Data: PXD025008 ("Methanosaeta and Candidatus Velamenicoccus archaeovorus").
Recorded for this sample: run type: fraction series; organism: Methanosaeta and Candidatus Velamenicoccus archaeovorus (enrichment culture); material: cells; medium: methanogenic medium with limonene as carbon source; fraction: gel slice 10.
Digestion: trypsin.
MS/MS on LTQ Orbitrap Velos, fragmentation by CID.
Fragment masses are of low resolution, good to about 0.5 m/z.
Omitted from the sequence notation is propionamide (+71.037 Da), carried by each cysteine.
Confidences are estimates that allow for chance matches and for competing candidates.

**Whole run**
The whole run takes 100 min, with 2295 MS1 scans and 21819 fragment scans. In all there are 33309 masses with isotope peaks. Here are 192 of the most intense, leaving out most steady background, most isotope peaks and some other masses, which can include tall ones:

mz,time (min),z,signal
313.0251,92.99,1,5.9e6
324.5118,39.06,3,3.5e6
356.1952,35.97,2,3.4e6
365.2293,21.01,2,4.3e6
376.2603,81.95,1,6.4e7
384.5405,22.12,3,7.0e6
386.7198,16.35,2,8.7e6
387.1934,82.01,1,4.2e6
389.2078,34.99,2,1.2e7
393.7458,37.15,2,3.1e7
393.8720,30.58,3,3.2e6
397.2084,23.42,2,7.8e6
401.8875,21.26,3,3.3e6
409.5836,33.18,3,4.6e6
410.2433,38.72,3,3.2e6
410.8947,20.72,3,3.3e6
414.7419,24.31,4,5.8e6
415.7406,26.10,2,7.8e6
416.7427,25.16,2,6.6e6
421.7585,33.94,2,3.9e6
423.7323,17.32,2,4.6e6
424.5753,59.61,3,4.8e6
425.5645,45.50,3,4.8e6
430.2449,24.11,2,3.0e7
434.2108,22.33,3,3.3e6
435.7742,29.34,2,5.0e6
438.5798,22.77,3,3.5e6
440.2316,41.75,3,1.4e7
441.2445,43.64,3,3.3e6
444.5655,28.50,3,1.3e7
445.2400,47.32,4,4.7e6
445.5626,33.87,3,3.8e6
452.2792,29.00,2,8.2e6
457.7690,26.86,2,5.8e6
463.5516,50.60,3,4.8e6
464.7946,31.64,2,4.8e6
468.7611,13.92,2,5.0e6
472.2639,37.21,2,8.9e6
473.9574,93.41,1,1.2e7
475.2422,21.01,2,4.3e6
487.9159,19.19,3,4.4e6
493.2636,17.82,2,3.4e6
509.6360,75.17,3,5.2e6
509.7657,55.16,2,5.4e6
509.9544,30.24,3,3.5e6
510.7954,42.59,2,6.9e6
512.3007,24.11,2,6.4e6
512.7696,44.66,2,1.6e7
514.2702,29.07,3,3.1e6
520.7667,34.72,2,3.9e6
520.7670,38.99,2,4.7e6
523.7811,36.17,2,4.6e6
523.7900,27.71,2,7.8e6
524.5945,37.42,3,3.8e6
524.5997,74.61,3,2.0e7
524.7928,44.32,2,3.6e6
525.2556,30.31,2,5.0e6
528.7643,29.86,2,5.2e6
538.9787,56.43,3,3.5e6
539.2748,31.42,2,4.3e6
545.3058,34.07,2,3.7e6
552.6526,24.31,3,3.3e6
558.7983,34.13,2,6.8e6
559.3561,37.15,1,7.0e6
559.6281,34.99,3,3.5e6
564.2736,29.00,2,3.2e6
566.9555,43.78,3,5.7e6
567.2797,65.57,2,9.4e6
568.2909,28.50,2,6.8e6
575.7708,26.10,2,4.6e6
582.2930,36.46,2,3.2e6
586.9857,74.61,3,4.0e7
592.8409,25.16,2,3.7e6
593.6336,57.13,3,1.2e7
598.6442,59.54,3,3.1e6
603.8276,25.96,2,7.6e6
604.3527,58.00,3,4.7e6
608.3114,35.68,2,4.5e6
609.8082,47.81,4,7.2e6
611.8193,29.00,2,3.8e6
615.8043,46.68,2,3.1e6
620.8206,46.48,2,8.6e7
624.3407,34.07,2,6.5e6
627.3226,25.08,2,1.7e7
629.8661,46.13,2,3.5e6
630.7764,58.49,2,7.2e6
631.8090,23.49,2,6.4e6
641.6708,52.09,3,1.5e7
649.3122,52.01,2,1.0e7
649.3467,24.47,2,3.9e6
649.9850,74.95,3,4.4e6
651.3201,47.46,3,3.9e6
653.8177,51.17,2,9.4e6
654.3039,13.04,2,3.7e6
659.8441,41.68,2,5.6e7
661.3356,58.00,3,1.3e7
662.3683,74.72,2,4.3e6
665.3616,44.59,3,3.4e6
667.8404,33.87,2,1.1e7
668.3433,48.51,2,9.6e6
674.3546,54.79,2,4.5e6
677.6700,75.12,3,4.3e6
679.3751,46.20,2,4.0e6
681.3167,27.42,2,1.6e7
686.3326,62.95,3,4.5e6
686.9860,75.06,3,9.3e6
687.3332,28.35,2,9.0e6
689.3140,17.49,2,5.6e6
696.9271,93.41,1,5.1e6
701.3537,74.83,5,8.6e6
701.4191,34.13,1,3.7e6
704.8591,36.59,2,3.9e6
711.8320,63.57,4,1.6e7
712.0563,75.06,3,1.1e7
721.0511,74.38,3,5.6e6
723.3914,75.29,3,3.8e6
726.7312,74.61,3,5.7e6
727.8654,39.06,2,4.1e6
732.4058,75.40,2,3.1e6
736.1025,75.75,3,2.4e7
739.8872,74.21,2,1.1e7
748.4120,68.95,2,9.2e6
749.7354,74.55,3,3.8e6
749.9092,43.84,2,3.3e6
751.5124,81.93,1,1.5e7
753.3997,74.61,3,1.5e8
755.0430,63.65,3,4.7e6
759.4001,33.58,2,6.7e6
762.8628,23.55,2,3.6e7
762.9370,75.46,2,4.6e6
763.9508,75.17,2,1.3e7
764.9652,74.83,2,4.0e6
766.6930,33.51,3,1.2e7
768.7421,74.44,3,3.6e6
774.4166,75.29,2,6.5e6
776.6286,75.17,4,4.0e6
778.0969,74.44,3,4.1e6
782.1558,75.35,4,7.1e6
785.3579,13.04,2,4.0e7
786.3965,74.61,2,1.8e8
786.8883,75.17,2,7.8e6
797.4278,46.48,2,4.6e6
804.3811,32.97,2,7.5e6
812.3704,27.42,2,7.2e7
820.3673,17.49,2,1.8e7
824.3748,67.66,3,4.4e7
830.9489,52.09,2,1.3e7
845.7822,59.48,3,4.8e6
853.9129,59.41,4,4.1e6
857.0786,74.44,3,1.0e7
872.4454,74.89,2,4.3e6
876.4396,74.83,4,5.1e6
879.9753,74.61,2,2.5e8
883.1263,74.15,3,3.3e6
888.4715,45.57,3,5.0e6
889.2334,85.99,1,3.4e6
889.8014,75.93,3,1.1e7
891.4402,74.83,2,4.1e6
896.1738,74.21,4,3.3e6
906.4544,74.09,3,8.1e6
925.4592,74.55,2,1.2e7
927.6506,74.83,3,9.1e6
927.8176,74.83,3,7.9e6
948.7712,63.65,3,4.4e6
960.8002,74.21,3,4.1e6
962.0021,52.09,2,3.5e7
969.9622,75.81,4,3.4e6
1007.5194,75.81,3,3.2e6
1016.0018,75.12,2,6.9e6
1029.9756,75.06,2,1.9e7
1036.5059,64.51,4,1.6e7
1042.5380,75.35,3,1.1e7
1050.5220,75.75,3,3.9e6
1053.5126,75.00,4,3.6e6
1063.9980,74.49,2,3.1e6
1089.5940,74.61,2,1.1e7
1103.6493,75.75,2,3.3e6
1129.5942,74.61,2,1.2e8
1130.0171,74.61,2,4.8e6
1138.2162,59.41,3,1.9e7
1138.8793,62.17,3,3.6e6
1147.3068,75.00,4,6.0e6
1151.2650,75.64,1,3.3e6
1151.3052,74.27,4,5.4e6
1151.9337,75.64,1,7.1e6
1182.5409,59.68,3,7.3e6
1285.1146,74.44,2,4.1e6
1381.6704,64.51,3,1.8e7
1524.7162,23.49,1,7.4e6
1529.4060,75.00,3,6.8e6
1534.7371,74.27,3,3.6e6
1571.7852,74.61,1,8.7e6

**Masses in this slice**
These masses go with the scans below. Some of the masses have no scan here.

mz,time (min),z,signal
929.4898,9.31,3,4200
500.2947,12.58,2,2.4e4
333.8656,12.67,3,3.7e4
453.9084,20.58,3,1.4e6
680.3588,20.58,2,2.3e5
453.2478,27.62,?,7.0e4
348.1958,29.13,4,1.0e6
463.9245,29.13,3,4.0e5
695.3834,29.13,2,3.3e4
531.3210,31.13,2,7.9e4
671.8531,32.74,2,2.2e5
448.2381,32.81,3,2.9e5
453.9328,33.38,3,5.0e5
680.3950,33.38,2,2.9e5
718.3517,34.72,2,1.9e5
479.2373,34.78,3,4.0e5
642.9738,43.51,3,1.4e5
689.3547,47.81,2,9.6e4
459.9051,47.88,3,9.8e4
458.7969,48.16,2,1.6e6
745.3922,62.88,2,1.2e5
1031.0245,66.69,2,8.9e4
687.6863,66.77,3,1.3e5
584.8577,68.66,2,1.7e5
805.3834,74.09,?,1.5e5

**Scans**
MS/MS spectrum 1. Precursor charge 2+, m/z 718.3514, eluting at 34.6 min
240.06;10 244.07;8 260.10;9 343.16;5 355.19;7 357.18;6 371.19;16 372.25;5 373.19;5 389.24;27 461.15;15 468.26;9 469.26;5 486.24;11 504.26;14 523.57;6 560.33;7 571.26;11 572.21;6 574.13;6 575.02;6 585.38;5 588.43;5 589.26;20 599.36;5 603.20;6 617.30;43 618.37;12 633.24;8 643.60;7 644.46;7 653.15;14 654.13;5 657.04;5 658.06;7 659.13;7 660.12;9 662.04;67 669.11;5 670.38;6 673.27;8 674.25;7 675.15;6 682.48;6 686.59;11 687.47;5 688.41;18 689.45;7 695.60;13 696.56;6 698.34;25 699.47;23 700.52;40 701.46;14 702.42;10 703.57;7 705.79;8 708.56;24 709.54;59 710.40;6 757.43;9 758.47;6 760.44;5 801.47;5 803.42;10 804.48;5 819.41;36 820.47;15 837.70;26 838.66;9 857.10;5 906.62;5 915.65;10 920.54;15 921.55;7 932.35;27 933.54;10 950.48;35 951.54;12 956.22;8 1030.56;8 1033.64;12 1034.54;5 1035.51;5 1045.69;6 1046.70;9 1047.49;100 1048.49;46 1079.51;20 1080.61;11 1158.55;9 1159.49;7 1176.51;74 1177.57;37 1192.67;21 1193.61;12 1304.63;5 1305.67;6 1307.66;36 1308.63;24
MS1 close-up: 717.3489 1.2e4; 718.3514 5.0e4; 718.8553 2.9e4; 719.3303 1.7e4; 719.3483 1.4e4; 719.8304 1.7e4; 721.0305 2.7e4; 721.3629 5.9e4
Fragment ions: 260.10 [y2], 389.24 [y3], 504.26 [y4], 633.24 [y5], 819.41 [y7], 950.48 [y8], 1079.51 [y9], 1192.67 [y10], 1307.66 [y11], 244.07 [b2], 357.18 [b3], 486.24 [b4], 617.30 [b5], 803.42 [b7], 932.35 [b8], 1047.49 [b9], 1176.51 [b10], 1304.63 [b11], 371.19 [y3-H2O], 801.47 [y7-H2O], 468.26 [b4-H2O], 599.36 [b5-H2O], 698.34 [b6-H2O], 1158.55 [b10-H2O], 688.41 [a6], 589.26 [a5 or b10++], 709.54 [precursor-H2O++], 618.37 [b5 iso1], 804.48 [b7 iso1], 820.47 [y7 iso1], 933.54 [b8 iso1], 951.54 [y8 iso1], 1048.49 [b9 iso1], 1080.61 [y9 iso1], 1177.57 [b10 iso1], 1193.61 [y10 iso1], 1308.63 [y11 iso1]
Peptide call: KDIEMVSEDEKI
Chance of being right: 99%

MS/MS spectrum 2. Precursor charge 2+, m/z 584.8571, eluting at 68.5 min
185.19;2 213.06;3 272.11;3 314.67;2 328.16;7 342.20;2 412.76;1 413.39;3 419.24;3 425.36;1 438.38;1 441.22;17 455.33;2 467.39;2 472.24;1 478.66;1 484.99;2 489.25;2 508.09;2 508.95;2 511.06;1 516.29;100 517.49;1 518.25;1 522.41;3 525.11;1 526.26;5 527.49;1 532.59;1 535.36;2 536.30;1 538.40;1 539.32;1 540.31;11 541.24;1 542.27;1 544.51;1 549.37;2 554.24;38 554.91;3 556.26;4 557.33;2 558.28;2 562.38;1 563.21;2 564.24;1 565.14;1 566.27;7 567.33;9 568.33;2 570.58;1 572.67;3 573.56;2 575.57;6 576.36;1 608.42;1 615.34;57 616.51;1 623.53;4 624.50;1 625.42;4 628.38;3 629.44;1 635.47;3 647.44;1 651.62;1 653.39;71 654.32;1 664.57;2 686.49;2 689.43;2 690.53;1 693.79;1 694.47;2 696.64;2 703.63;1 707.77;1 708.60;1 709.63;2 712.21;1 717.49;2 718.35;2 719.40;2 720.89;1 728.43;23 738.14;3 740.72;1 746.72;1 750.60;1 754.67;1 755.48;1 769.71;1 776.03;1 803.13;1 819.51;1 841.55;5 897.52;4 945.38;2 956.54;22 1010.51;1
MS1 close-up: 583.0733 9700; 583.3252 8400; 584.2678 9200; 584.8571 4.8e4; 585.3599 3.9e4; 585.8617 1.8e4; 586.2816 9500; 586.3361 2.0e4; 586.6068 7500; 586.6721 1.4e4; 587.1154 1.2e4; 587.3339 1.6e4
Fragment ions: 272.11 [y2], 419.24 [y3], 516.29 [y4], 615.34 [y5], 728.43 [y6], 841.55 [y7], 956.54 [y8], 213.06 [b2], 328.16 [b3], 441.22 [b4], 554.24 [b5], 653.39 [b6], 897.52 [b8], 635.47 [b6-H2O], 413.39 [a4], 625.42 [a6], 616.51 [y5 iso1], 654.32 [b6 iso1]
Peptide call: VIDLLVPFPR
Chance of being right: 99%

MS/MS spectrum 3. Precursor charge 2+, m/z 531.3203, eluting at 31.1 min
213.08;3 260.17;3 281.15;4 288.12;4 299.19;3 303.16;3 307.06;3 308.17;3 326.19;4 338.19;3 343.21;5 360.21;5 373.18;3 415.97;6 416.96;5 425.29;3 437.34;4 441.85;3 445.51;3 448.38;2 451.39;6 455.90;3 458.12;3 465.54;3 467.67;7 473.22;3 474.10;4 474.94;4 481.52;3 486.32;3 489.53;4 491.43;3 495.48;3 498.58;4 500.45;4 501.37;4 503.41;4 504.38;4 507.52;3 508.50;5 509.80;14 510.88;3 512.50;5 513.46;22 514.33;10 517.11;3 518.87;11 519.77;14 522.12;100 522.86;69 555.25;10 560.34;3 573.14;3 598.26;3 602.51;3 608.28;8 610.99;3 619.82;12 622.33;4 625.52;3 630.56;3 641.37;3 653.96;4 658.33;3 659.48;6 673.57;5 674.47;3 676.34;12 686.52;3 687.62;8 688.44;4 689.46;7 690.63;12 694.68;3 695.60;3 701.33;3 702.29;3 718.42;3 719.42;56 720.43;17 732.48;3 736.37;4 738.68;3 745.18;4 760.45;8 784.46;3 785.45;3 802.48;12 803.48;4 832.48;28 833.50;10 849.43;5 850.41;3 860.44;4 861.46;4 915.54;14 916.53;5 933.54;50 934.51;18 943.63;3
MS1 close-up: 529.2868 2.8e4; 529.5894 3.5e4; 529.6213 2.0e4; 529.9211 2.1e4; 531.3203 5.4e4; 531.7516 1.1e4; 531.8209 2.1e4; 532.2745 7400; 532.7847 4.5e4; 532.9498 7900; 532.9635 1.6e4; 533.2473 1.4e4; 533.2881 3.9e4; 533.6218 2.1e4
Fragment ions: 260.17 [y2], 622.33 [y5], 719.42 [y6], 832.48 [y7], 933.54 [y8], 343.21 [b3], 802.48 [b7], 915.54 [b8], 213.08 [b2-NH3], 326.19 [b3-NH3], 784.46 [b7-H2O], 785.45 [b7-NH3], 522.12 [precursor-H2O++], 720.43 [y6 iso1], 803.48 [b7 iso1], 833.50 [y7 iso1], 934.51 [y8 iso1]
Peptide call: KTLPTFNIK
Chance of being right: 99%

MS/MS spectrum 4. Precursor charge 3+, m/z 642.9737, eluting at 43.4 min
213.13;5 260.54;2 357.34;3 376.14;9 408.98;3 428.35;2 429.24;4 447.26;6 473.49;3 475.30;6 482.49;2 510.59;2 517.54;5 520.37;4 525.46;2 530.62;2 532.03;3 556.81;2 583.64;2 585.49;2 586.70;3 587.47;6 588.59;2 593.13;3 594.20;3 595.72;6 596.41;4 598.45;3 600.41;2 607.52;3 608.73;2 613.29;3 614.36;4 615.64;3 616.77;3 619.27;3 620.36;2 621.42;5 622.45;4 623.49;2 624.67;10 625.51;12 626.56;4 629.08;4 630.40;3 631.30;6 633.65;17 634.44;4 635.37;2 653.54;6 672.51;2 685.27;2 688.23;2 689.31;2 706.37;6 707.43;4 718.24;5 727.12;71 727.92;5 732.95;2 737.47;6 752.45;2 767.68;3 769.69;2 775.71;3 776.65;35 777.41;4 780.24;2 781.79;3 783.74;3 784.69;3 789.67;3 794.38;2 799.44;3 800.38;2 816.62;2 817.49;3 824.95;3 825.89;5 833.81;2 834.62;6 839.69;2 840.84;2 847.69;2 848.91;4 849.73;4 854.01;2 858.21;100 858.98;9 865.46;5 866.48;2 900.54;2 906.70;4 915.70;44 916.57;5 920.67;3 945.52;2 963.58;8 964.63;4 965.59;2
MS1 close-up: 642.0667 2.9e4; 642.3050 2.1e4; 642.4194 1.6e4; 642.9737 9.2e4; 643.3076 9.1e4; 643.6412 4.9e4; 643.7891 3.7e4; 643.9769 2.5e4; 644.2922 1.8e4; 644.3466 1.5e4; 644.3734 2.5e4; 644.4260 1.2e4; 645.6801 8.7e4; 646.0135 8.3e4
Fragment ions: 520.37 [y5], 706.37 [y7], 834.62 [y8], 963.58 [y9], 727.12 [y13++], 776.65 [y14++], 858.21 [y15++], 915.70 [y16++], 213.13 [b2], 376.14 [b3], 475.30 [b4], 737.47 [b6], 865.46 [b7], 866.48 [b7 iso1]
Peptide call: PDYVFDQVEQADKTGSK
Chance of being right: 99%

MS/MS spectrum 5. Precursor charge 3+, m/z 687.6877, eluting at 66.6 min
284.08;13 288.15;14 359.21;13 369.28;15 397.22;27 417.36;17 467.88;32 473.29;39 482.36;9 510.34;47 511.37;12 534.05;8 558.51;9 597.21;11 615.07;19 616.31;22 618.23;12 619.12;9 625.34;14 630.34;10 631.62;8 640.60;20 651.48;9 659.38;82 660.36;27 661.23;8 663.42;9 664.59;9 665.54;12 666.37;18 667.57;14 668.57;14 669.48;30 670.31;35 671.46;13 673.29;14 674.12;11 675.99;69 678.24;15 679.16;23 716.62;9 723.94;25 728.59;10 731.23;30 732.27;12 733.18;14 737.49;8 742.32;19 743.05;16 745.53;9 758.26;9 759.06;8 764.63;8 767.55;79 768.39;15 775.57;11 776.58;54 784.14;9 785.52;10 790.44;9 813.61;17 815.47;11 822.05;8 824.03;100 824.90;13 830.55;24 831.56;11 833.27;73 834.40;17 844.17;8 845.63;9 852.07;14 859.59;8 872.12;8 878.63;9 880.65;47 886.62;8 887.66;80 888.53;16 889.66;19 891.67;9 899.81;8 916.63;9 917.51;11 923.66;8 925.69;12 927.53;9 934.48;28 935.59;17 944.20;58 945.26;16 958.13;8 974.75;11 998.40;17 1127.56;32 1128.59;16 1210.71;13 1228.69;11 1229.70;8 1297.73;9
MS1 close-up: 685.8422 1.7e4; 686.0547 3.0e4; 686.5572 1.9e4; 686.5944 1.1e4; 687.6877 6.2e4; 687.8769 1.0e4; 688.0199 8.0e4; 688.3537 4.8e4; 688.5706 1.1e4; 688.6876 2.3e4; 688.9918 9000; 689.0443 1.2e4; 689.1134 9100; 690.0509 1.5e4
Fragment ions: 288.15 [y2], 359.21 [y3], 473.29 [y4], 659.38 [y5], 417.36 [y6++], 934.48 [y7], 467.88 [y7++], 625.34 [y10++], 776.58 [y13++], 889.66 [y15++], 974.75 [y17++], 284.08 [b3], 397.22 [b4], 510.34 [b5], 927.53 [b9], 1127.56 [b11], 1228.69 [b12], 615.07 [b12++], 852.07 [b15++], 887.66 [b16++], 944.20 [b17++], 369.28 [a4], 482.36 [a5], 833.27 [y6 or y14++], 511.37 [b5 iso1], 660.36 [y5 iso1], 935.59 [y7 iso1], 1128.59 [b11 iso1], 1229.70 [b12 iso1]
Peptide call: IGIIISTNDAETCWNALR
Chance of being right: 99%

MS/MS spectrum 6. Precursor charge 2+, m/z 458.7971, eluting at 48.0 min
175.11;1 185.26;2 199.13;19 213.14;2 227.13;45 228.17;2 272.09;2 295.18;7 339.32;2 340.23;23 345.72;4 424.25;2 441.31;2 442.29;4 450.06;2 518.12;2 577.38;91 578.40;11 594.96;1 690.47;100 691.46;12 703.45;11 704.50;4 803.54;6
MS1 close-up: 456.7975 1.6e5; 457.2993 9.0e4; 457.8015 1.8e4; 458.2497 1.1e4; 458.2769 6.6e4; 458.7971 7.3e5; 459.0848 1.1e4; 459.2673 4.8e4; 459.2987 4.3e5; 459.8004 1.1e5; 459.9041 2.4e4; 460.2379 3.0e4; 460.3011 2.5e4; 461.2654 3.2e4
Fragment ions: 577.38 [y5], 690.47 [y6], 345.72 [y6++], 803.54 [y7], 227.13 [b2], 340.23 [b3], 199.13 [a2], 578.40 [y5 iso1], 691.46 [y6 iso1]
Peptide call: ILIPGYLK
Chance of being right: 90%

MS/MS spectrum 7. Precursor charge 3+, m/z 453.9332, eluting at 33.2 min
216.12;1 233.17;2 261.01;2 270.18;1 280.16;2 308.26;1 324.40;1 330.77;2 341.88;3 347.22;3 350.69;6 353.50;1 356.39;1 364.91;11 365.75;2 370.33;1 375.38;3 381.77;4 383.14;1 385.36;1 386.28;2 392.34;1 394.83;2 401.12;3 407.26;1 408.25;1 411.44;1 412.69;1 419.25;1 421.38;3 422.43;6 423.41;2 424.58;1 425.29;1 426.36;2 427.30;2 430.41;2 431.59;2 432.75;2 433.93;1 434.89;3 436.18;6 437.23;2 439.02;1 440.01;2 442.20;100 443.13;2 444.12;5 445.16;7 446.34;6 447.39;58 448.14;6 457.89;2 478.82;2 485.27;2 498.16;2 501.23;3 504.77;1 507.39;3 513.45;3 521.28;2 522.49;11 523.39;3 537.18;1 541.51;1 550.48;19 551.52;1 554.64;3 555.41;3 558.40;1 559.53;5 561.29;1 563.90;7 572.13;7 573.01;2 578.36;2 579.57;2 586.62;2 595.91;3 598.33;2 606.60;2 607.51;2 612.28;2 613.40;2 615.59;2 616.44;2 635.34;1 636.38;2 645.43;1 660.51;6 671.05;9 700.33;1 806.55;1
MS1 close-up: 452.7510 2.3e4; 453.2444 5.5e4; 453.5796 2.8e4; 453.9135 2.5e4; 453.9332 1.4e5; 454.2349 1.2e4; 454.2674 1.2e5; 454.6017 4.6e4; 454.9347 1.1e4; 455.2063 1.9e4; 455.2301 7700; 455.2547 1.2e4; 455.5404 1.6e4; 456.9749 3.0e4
Fragment ions: 347.22 [y3], 559.53 [y5], 660.51 [y6], 501.23 [b5], 350.69 [b7++], 457.89 [b9++], 507.39 [b10++], 607.51 [b12++]
Peptide call: SKGLDAQTLVISK
Chance of being right: 99%

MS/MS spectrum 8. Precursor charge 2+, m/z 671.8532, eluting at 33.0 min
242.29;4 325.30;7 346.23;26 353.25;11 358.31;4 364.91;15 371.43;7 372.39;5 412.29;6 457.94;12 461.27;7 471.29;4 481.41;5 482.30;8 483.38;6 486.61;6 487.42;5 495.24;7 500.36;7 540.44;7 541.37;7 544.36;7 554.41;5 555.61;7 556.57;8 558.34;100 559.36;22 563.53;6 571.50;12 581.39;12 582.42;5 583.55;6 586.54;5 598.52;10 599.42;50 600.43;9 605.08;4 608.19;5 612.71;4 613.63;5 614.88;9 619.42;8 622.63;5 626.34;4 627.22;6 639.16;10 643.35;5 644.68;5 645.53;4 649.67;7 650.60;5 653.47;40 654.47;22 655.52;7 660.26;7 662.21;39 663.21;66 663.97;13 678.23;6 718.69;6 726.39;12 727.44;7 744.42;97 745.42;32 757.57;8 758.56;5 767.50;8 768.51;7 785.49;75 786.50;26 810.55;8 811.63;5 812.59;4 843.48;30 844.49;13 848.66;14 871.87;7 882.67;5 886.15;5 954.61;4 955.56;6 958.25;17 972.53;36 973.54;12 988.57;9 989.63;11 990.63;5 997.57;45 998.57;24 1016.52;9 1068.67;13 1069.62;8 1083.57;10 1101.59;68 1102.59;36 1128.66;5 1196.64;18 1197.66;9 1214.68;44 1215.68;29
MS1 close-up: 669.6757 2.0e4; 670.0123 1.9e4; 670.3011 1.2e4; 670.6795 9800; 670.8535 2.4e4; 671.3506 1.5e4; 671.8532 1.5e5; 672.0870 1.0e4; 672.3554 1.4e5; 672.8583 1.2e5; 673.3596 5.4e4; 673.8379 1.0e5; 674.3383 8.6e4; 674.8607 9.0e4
Fragment ions: 346.23 [y3], 461.27 [y4], 558.34 [y5], 744.42 [y6], 843.48 [y7], 972.53 [y8], 1101.59 [y9], 1214.68 [y10], 242.29 [b2], 500.36 [b4], 599.42 [b5], 785.49 [b6], 997.57 [b8], 1068.67 [b9], 1196.64 [b10], 541.37 [y5-NH3], 726.39 [y6-H2O], 954.61 [y8-H2O], 955.56 [y8-NH3], 1083.57 [y9-H2O], 353.25 [b3-H2O], 482.30 [b4-H2O], 581.39 [b5-H2O], 767.50 [b6-H2O], 663.21 [precursor-H2O++], 559.36 [y5 iso1], 600.43 [b5 iso1], 745.42 [y6 iso1], 786.50 [b6 iso1], 844.49 [y7 iso1], 973.54 [y8 iso1], 998.57 [b8 iso1], 1069.62 [b9 iso1], 1102.59 [y9 iso1], 1215.68 [y10 iso1]
Peptide call: KIEEVWPDAQK
Chance of being right: 99%

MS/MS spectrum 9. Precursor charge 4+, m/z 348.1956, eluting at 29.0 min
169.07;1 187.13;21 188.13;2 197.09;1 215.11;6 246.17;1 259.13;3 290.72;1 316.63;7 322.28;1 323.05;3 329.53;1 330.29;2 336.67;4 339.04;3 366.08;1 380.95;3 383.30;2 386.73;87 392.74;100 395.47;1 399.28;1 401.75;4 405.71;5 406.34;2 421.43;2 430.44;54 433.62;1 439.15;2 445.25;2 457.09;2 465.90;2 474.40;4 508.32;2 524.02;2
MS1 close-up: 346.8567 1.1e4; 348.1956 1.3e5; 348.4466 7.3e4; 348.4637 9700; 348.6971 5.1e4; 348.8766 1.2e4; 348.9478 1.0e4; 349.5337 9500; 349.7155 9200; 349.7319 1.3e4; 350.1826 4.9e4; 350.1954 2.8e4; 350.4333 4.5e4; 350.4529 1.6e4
Fragment ions: 383.30 [y3], 405.71 [y7++], 474.40 [y8++], 524.02 [y9++], 392.74 [y10+++], 430.44 [y11+++], 215.11 [b2], 187.13 [a2]
Peptide call: TIEVHLSNIHAR
Chance of being right: 99%

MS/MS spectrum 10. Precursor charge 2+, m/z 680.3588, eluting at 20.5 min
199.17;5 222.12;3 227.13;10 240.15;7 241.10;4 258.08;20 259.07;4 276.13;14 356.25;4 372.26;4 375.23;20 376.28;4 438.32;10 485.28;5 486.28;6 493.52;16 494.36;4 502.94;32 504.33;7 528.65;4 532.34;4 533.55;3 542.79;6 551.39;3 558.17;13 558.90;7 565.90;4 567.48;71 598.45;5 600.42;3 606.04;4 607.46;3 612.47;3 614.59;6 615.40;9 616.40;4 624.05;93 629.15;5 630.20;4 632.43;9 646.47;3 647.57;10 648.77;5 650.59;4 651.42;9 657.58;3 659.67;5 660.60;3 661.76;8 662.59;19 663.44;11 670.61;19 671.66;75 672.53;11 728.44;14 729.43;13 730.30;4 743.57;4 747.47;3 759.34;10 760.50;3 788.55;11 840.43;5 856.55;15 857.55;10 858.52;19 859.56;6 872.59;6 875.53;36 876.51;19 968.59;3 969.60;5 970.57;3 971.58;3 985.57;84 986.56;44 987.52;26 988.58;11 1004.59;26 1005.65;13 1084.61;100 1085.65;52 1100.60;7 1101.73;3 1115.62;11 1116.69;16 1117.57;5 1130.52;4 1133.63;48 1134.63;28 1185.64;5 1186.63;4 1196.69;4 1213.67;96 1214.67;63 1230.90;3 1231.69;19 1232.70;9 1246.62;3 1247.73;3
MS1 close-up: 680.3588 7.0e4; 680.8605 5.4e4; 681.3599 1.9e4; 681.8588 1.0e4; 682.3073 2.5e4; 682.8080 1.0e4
Fragment ions: 276.13 [y2], 375.23 [y3], 504.33 [y4], 632.43 [y5], 788.55 [y6], 875.53 [y7], 438.32 [y7++], 1004.59 [y8], 502.94 [y8++], 1133.63 [y9], 567.48 [y9++], 1246.62 [y10], 624.05 [y10++], 227.13 [b2], 356.25 [b3], 485.28 [b4], 728.44 [b6], 856.55 [b7], 985.57 [b8], 1084.61 [b9], 1213.67 [b10], 486.28 [y4-H2O], 615.40 [y5-NH3], 858.52 [y7-NH3], 1115.62 [y9-H2O], 968.59 [b8-NH3], 1196.69 [b10-NH3], 199.17 [a2], 1185.64 [a10], 671.66 [precursor-H2O++], 376.28 [y3 iso1], 616.40 [y5-NH3 iso1], 859.56 [y7-NH3 iso1], 876.51 [y7 iso1], 986.56 [b8 iso1], 1005.65 [y8 iso1], 1085.65 [b9 iso1], 1134.63 [y9 iso1], 1214.67 [b10 iso1], 1247.73 [y10 iso1]
Peptide call: ILEESRQEVEK
Chance of being right: 99%

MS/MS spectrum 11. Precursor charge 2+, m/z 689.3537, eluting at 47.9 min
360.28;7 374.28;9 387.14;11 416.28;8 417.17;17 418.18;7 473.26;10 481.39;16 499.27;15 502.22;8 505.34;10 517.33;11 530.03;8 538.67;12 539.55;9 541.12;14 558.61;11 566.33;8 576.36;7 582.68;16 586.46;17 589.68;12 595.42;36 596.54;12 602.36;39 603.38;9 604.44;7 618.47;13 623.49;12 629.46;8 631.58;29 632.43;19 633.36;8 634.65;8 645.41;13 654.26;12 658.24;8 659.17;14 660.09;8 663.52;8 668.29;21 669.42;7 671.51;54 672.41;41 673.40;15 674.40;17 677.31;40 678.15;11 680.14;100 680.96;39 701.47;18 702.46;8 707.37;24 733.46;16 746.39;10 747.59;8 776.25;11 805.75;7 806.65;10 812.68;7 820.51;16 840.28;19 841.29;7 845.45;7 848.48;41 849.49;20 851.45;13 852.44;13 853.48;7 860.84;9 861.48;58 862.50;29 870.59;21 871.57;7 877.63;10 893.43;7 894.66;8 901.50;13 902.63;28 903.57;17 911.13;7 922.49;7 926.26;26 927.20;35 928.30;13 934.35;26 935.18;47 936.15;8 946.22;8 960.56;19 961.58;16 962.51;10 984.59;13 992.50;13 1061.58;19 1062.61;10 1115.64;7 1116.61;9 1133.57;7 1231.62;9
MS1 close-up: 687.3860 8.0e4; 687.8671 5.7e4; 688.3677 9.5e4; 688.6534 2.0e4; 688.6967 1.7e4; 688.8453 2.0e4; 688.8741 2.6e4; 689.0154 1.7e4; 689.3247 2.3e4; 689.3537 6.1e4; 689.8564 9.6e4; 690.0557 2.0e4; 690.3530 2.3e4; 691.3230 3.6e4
Fragment ions: 416.28 [y3], 602.36 [y5], 701.47 [y6], 848.48 [y7], 417.17 [b4], 677.31 [b6], 776.25 [b7], 1231.62 [b11], 502.22 [a5], 530.03 [b5 or y9-H2O++], 680.14 [precursor-H2O++], 603.38 [y5 iso1], 678.15 [b6 iso1], 702.46 [y6 iso1], 849.49 [y7 iso1]
Peptide call: DADDIFVGEIRK
Chance of being right: 99%

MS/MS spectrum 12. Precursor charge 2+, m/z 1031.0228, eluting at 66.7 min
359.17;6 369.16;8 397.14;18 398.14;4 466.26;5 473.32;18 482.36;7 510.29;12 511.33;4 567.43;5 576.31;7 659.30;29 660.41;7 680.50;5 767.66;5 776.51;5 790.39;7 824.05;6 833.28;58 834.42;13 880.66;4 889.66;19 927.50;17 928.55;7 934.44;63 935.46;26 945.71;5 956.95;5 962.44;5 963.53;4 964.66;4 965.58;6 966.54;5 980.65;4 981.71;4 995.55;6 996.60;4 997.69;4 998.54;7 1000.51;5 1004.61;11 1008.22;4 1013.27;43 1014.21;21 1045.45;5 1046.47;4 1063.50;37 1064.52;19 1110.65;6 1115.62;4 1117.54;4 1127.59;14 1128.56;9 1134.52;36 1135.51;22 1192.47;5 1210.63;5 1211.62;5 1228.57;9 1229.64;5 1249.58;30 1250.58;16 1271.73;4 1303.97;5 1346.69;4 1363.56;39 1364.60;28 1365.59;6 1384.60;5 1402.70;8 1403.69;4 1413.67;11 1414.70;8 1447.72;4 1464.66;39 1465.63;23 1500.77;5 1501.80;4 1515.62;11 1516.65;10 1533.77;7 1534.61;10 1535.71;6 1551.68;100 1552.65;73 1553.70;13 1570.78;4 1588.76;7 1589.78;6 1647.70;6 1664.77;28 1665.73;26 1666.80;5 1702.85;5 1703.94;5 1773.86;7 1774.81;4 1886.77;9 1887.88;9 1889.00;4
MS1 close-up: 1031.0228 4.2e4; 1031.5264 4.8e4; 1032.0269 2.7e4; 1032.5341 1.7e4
The same neutral mass as scan 5, at another charge and at about the same time. Recurring here: that scan's b11, b12, y3, y4, y5, y7, y13++ and y15++.
Fragment ions: 359.17 [y3], 473.32 [y4], 659.30 [y5], 833.28 [y6], 934.44 [y7], 1063.50 [y8], 1134.52 [y9], 1249.58 [y10], 1363.56 [y11], 1464.66 [y12], 1551.68 [y13], 776.51 [y13++], 1664.77 [y14], 889.66 [y15++], 397.14 [b4], 510.29 [b5], 927.50 [b9], 998.54 [b10], 1127.59 [b11], 1228.57 [b12], 1402.70 [b13], 1588.76 [b14], 1702.85 [b15], 1773.86 [b16], 1045.45 [y8-H2O], 1117.54 [y9-NH3], 1533.77 [y13-H2O], 1534.61 [y13-NH3], 1647.70 [y14-NH3], 680.50 [b7-H2O], 980.65 [b10-H2O], 1110.65 [b11-NH3], 1210.63 [b12-H2O], 1384.60 [b13-H2O], 1570.78 [b14-H2O], 482.36 [a5], 398.14 [b4 iso1], 511.33 [b5 iso1], 660.41 [y5 iso1], 834.42 [y6 iso1], 928.55 [b9 iso1], 935.46 [y7 iso1], 1064.52 [y8 iso1], 1128.56 [b11 iso1], 1135.51 [y9 iso1], 1229.64 [b12 iso1], 1250.58 [y10 iso1], 1364.60 [y11 iso1], 1403.69 [b13 iso1], 1465.63 [y12 iso1], 1535.71 [y13-NH3 iso1], 1552.65 [y13 iso1], 1589.78 [b14 iso1], 1665.73 [y14 iso1], 1703.94 [b15 iso1], 1774.81 [b16 iso1]
Peptide call: IGIIISTNDAETCWNALR
Chance of being right: 99%

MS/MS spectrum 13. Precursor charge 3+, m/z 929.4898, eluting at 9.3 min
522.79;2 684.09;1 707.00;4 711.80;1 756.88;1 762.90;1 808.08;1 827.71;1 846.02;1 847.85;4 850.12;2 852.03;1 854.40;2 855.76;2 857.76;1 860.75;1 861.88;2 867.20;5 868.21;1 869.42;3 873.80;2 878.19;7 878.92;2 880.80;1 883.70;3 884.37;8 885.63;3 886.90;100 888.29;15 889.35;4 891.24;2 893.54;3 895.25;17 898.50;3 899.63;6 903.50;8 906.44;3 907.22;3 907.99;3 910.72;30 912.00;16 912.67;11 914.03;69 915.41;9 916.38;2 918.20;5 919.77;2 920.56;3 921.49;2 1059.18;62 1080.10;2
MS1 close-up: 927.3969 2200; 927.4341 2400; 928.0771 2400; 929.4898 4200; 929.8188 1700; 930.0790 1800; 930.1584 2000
Fragment ions: none
Peptide call: unassigned

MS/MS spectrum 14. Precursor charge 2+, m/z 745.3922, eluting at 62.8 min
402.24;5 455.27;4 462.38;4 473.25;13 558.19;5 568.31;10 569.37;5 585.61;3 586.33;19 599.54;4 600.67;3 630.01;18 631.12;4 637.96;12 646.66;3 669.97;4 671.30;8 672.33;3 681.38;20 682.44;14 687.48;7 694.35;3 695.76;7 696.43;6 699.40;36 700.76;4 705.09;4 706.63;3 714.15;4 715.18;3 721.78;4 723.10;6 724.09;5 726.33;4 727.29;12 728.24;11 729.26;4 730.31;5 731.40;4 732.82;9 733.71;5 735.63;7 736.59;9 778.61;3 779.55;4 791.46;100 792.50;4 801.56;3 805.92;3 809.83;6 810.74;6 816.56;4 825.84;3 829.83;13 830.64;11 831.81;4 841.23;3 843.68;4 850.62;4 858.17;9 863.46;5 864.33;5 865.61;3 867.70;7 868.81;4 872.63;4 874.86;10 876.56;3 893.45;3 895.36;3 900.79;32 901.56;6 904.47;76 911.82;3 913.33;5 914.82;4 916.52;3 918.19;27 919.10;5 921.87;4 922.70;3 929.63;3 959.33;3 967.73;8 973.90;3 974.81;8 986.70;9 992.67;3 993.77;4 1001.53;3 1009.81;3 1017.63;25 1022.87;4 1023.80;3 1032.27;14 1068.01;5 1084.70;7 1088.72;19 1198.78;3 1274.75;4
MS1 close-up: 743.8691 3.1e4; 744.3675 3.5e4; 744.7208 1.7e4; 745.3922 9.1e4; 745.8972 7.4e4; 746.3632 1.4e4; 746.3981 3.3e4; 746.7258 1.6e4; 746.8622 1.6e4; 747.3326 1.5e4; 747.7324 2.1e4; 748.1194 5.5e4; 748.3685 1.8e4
Fragment ions: 694.35 [y5], 791.46 [y6], 904.47 [y7], 1017.63 [y8], 1088.72 [y9], 1274.75 [y10], 637.96 [y10++], 402.24 [b3], 473.25 [b4], 586.33 [b5], 699.40 [b6], 455.27 [b4-H2O], 568.31 [b5-H2O], 681.38 [b6-H2O], 736.59 [precursor-H2O++], 792.50 [y6 iso1]
Peptide call: NTWAILPYNIER
Chance of being right: 99%

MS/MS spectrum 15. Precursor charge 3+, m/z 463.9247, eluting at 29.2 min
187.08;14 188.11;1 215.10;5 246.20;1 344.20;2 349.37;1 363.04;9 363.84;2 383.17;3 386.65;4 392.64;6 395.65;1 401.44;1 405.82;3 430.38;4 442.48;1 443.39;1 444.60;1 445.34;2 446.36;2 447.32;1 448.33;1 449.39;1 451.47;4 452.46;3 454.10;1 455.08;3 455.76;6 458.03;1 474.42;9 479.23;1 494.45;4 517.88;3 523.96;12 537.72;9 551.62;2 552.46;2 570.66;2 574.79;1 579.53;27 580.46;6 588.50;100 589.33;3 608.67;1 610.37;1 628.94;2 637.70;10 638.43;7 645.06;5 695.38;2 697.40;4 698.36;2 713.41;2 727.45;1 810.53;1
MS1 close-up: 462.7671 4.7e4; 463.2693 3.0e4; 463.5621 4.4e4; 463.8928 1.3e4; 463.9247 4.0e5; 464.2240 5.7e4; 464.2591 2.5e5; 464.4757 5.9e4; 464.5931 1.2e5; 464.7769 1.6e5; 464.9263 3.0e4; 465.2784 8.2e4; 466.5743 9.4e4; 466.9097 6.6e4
Same neutral mass as scan 9, in a different charge state and at about the same time. The peaks in common include scan 9's b2, y3, y7++, y8++ and y9++.
Fragment ions: 383.17 [y3], 697.40 [y6], 405.82 [y7++], 474.42 [y8++], 523.96 [y9++], 588.50 [y10++], 645.06 [y11++], 215.10 [b2], 579.53 [y10-H2O++], 187.08 [a2], 698.36 [y6 iso1]
Peptide call: TIEVHLSNIHAR
Chance of being right: 99%

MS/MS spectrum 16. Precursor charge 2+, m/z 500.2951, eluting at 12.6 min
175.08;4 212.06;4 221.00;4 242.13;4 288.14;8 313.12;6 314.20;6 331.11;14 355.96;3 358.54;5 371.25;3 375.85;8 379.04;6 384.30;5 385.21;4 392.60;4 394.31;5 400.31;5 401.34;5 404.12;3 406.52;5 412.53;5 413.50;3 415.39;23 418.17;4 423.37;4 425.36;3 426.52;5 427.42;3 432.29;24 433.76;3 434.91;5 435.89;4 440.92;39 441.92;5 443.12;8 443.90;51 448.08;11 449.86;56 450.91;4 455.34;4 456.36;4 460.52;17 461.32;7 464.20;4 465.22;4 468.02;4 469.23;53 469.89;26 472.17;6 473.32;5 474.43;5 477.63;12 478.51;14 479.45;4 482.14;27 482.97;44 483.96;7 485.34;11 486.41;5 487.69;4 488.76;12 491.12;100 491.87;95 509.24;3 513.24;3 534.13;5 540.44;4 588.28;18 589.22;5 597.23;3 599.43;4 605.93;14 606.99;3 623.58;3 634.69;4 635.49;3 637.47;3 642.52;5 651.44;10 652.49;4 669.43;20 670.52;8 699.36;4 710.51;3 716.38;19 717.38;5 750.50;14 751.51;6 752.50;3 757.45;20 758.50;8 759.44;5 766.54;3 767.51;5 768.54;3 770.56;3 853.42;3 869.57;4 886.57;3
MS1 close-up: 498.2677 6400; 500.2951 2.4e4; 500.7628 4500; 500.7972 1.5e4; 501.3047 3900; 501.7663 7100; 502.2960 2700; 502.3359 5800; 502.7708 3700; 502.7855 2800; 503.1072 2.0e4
Fragment ions: 331.11 [y3], 588.28 [y5], 716.38 [y6], 415.39 [y7++], 886.57 [y8], 443.90 [y8++], 540.44 [b5], 669.43 [b6], 766.54 [b7], 440.92 [b8++], 313.12 [y3-H2O], 443.12 [y4-NH3], 699.36 [y6-NH3], 394.31 [b4-H2O], 651.44 [b6-H2O], 491.12 [precursor-H2O++], 589.22 [y5 iso1], 670.52 [b6 iso1], 717.38 [y6 iso1]
Peptide call: LGLKKEPNT
Chance of being right: 99%

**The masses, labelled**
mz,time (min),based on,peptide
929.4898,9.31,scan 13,unassigned
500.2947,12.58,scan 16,LGLKKEPNT
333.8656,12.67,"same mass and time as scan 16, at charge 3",LGLKKEPNT
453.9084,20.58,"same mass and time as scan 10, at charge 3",ILEESRQEVEK
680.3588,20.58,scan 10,ILEESRQEVEK
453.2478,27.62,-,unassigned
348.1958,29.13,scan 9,TIEVHLSNIHAR
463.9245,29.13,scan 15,TIEVHLSNIHAR
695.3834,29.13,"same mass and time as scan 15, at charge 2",TIEVHLSNIHAR
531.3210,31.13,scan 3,KTLPTFNIK
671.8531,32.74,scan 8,KIEEVWPDAQK
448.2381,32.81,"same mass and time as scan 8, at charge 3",KIEEVWPDAQK
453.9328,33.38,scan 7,SKGLDAQTLVISK
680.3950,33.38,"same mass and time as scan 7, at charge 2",SKGLDAQTLVISK
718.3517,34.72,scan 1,KDIEMVSEDEKI
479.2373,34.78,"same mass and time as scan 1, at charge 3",KDIEMVSEDEKI
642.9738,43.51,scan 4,PDYVFDQVEQADKTGSK
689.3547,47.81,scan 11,DADDIFVGEIRK
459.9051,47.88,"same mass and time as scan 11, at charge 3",DADDIFVGEIRK
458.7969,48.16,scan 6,ILIPGYLK
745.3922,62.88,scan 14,NTWAILPYNIER
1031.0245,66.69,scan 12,IGIIISTNDAETCWNALR
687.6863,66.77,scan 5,IGIIISTNDAETCWNALR
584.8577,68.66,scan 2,VIDLLVPFPR
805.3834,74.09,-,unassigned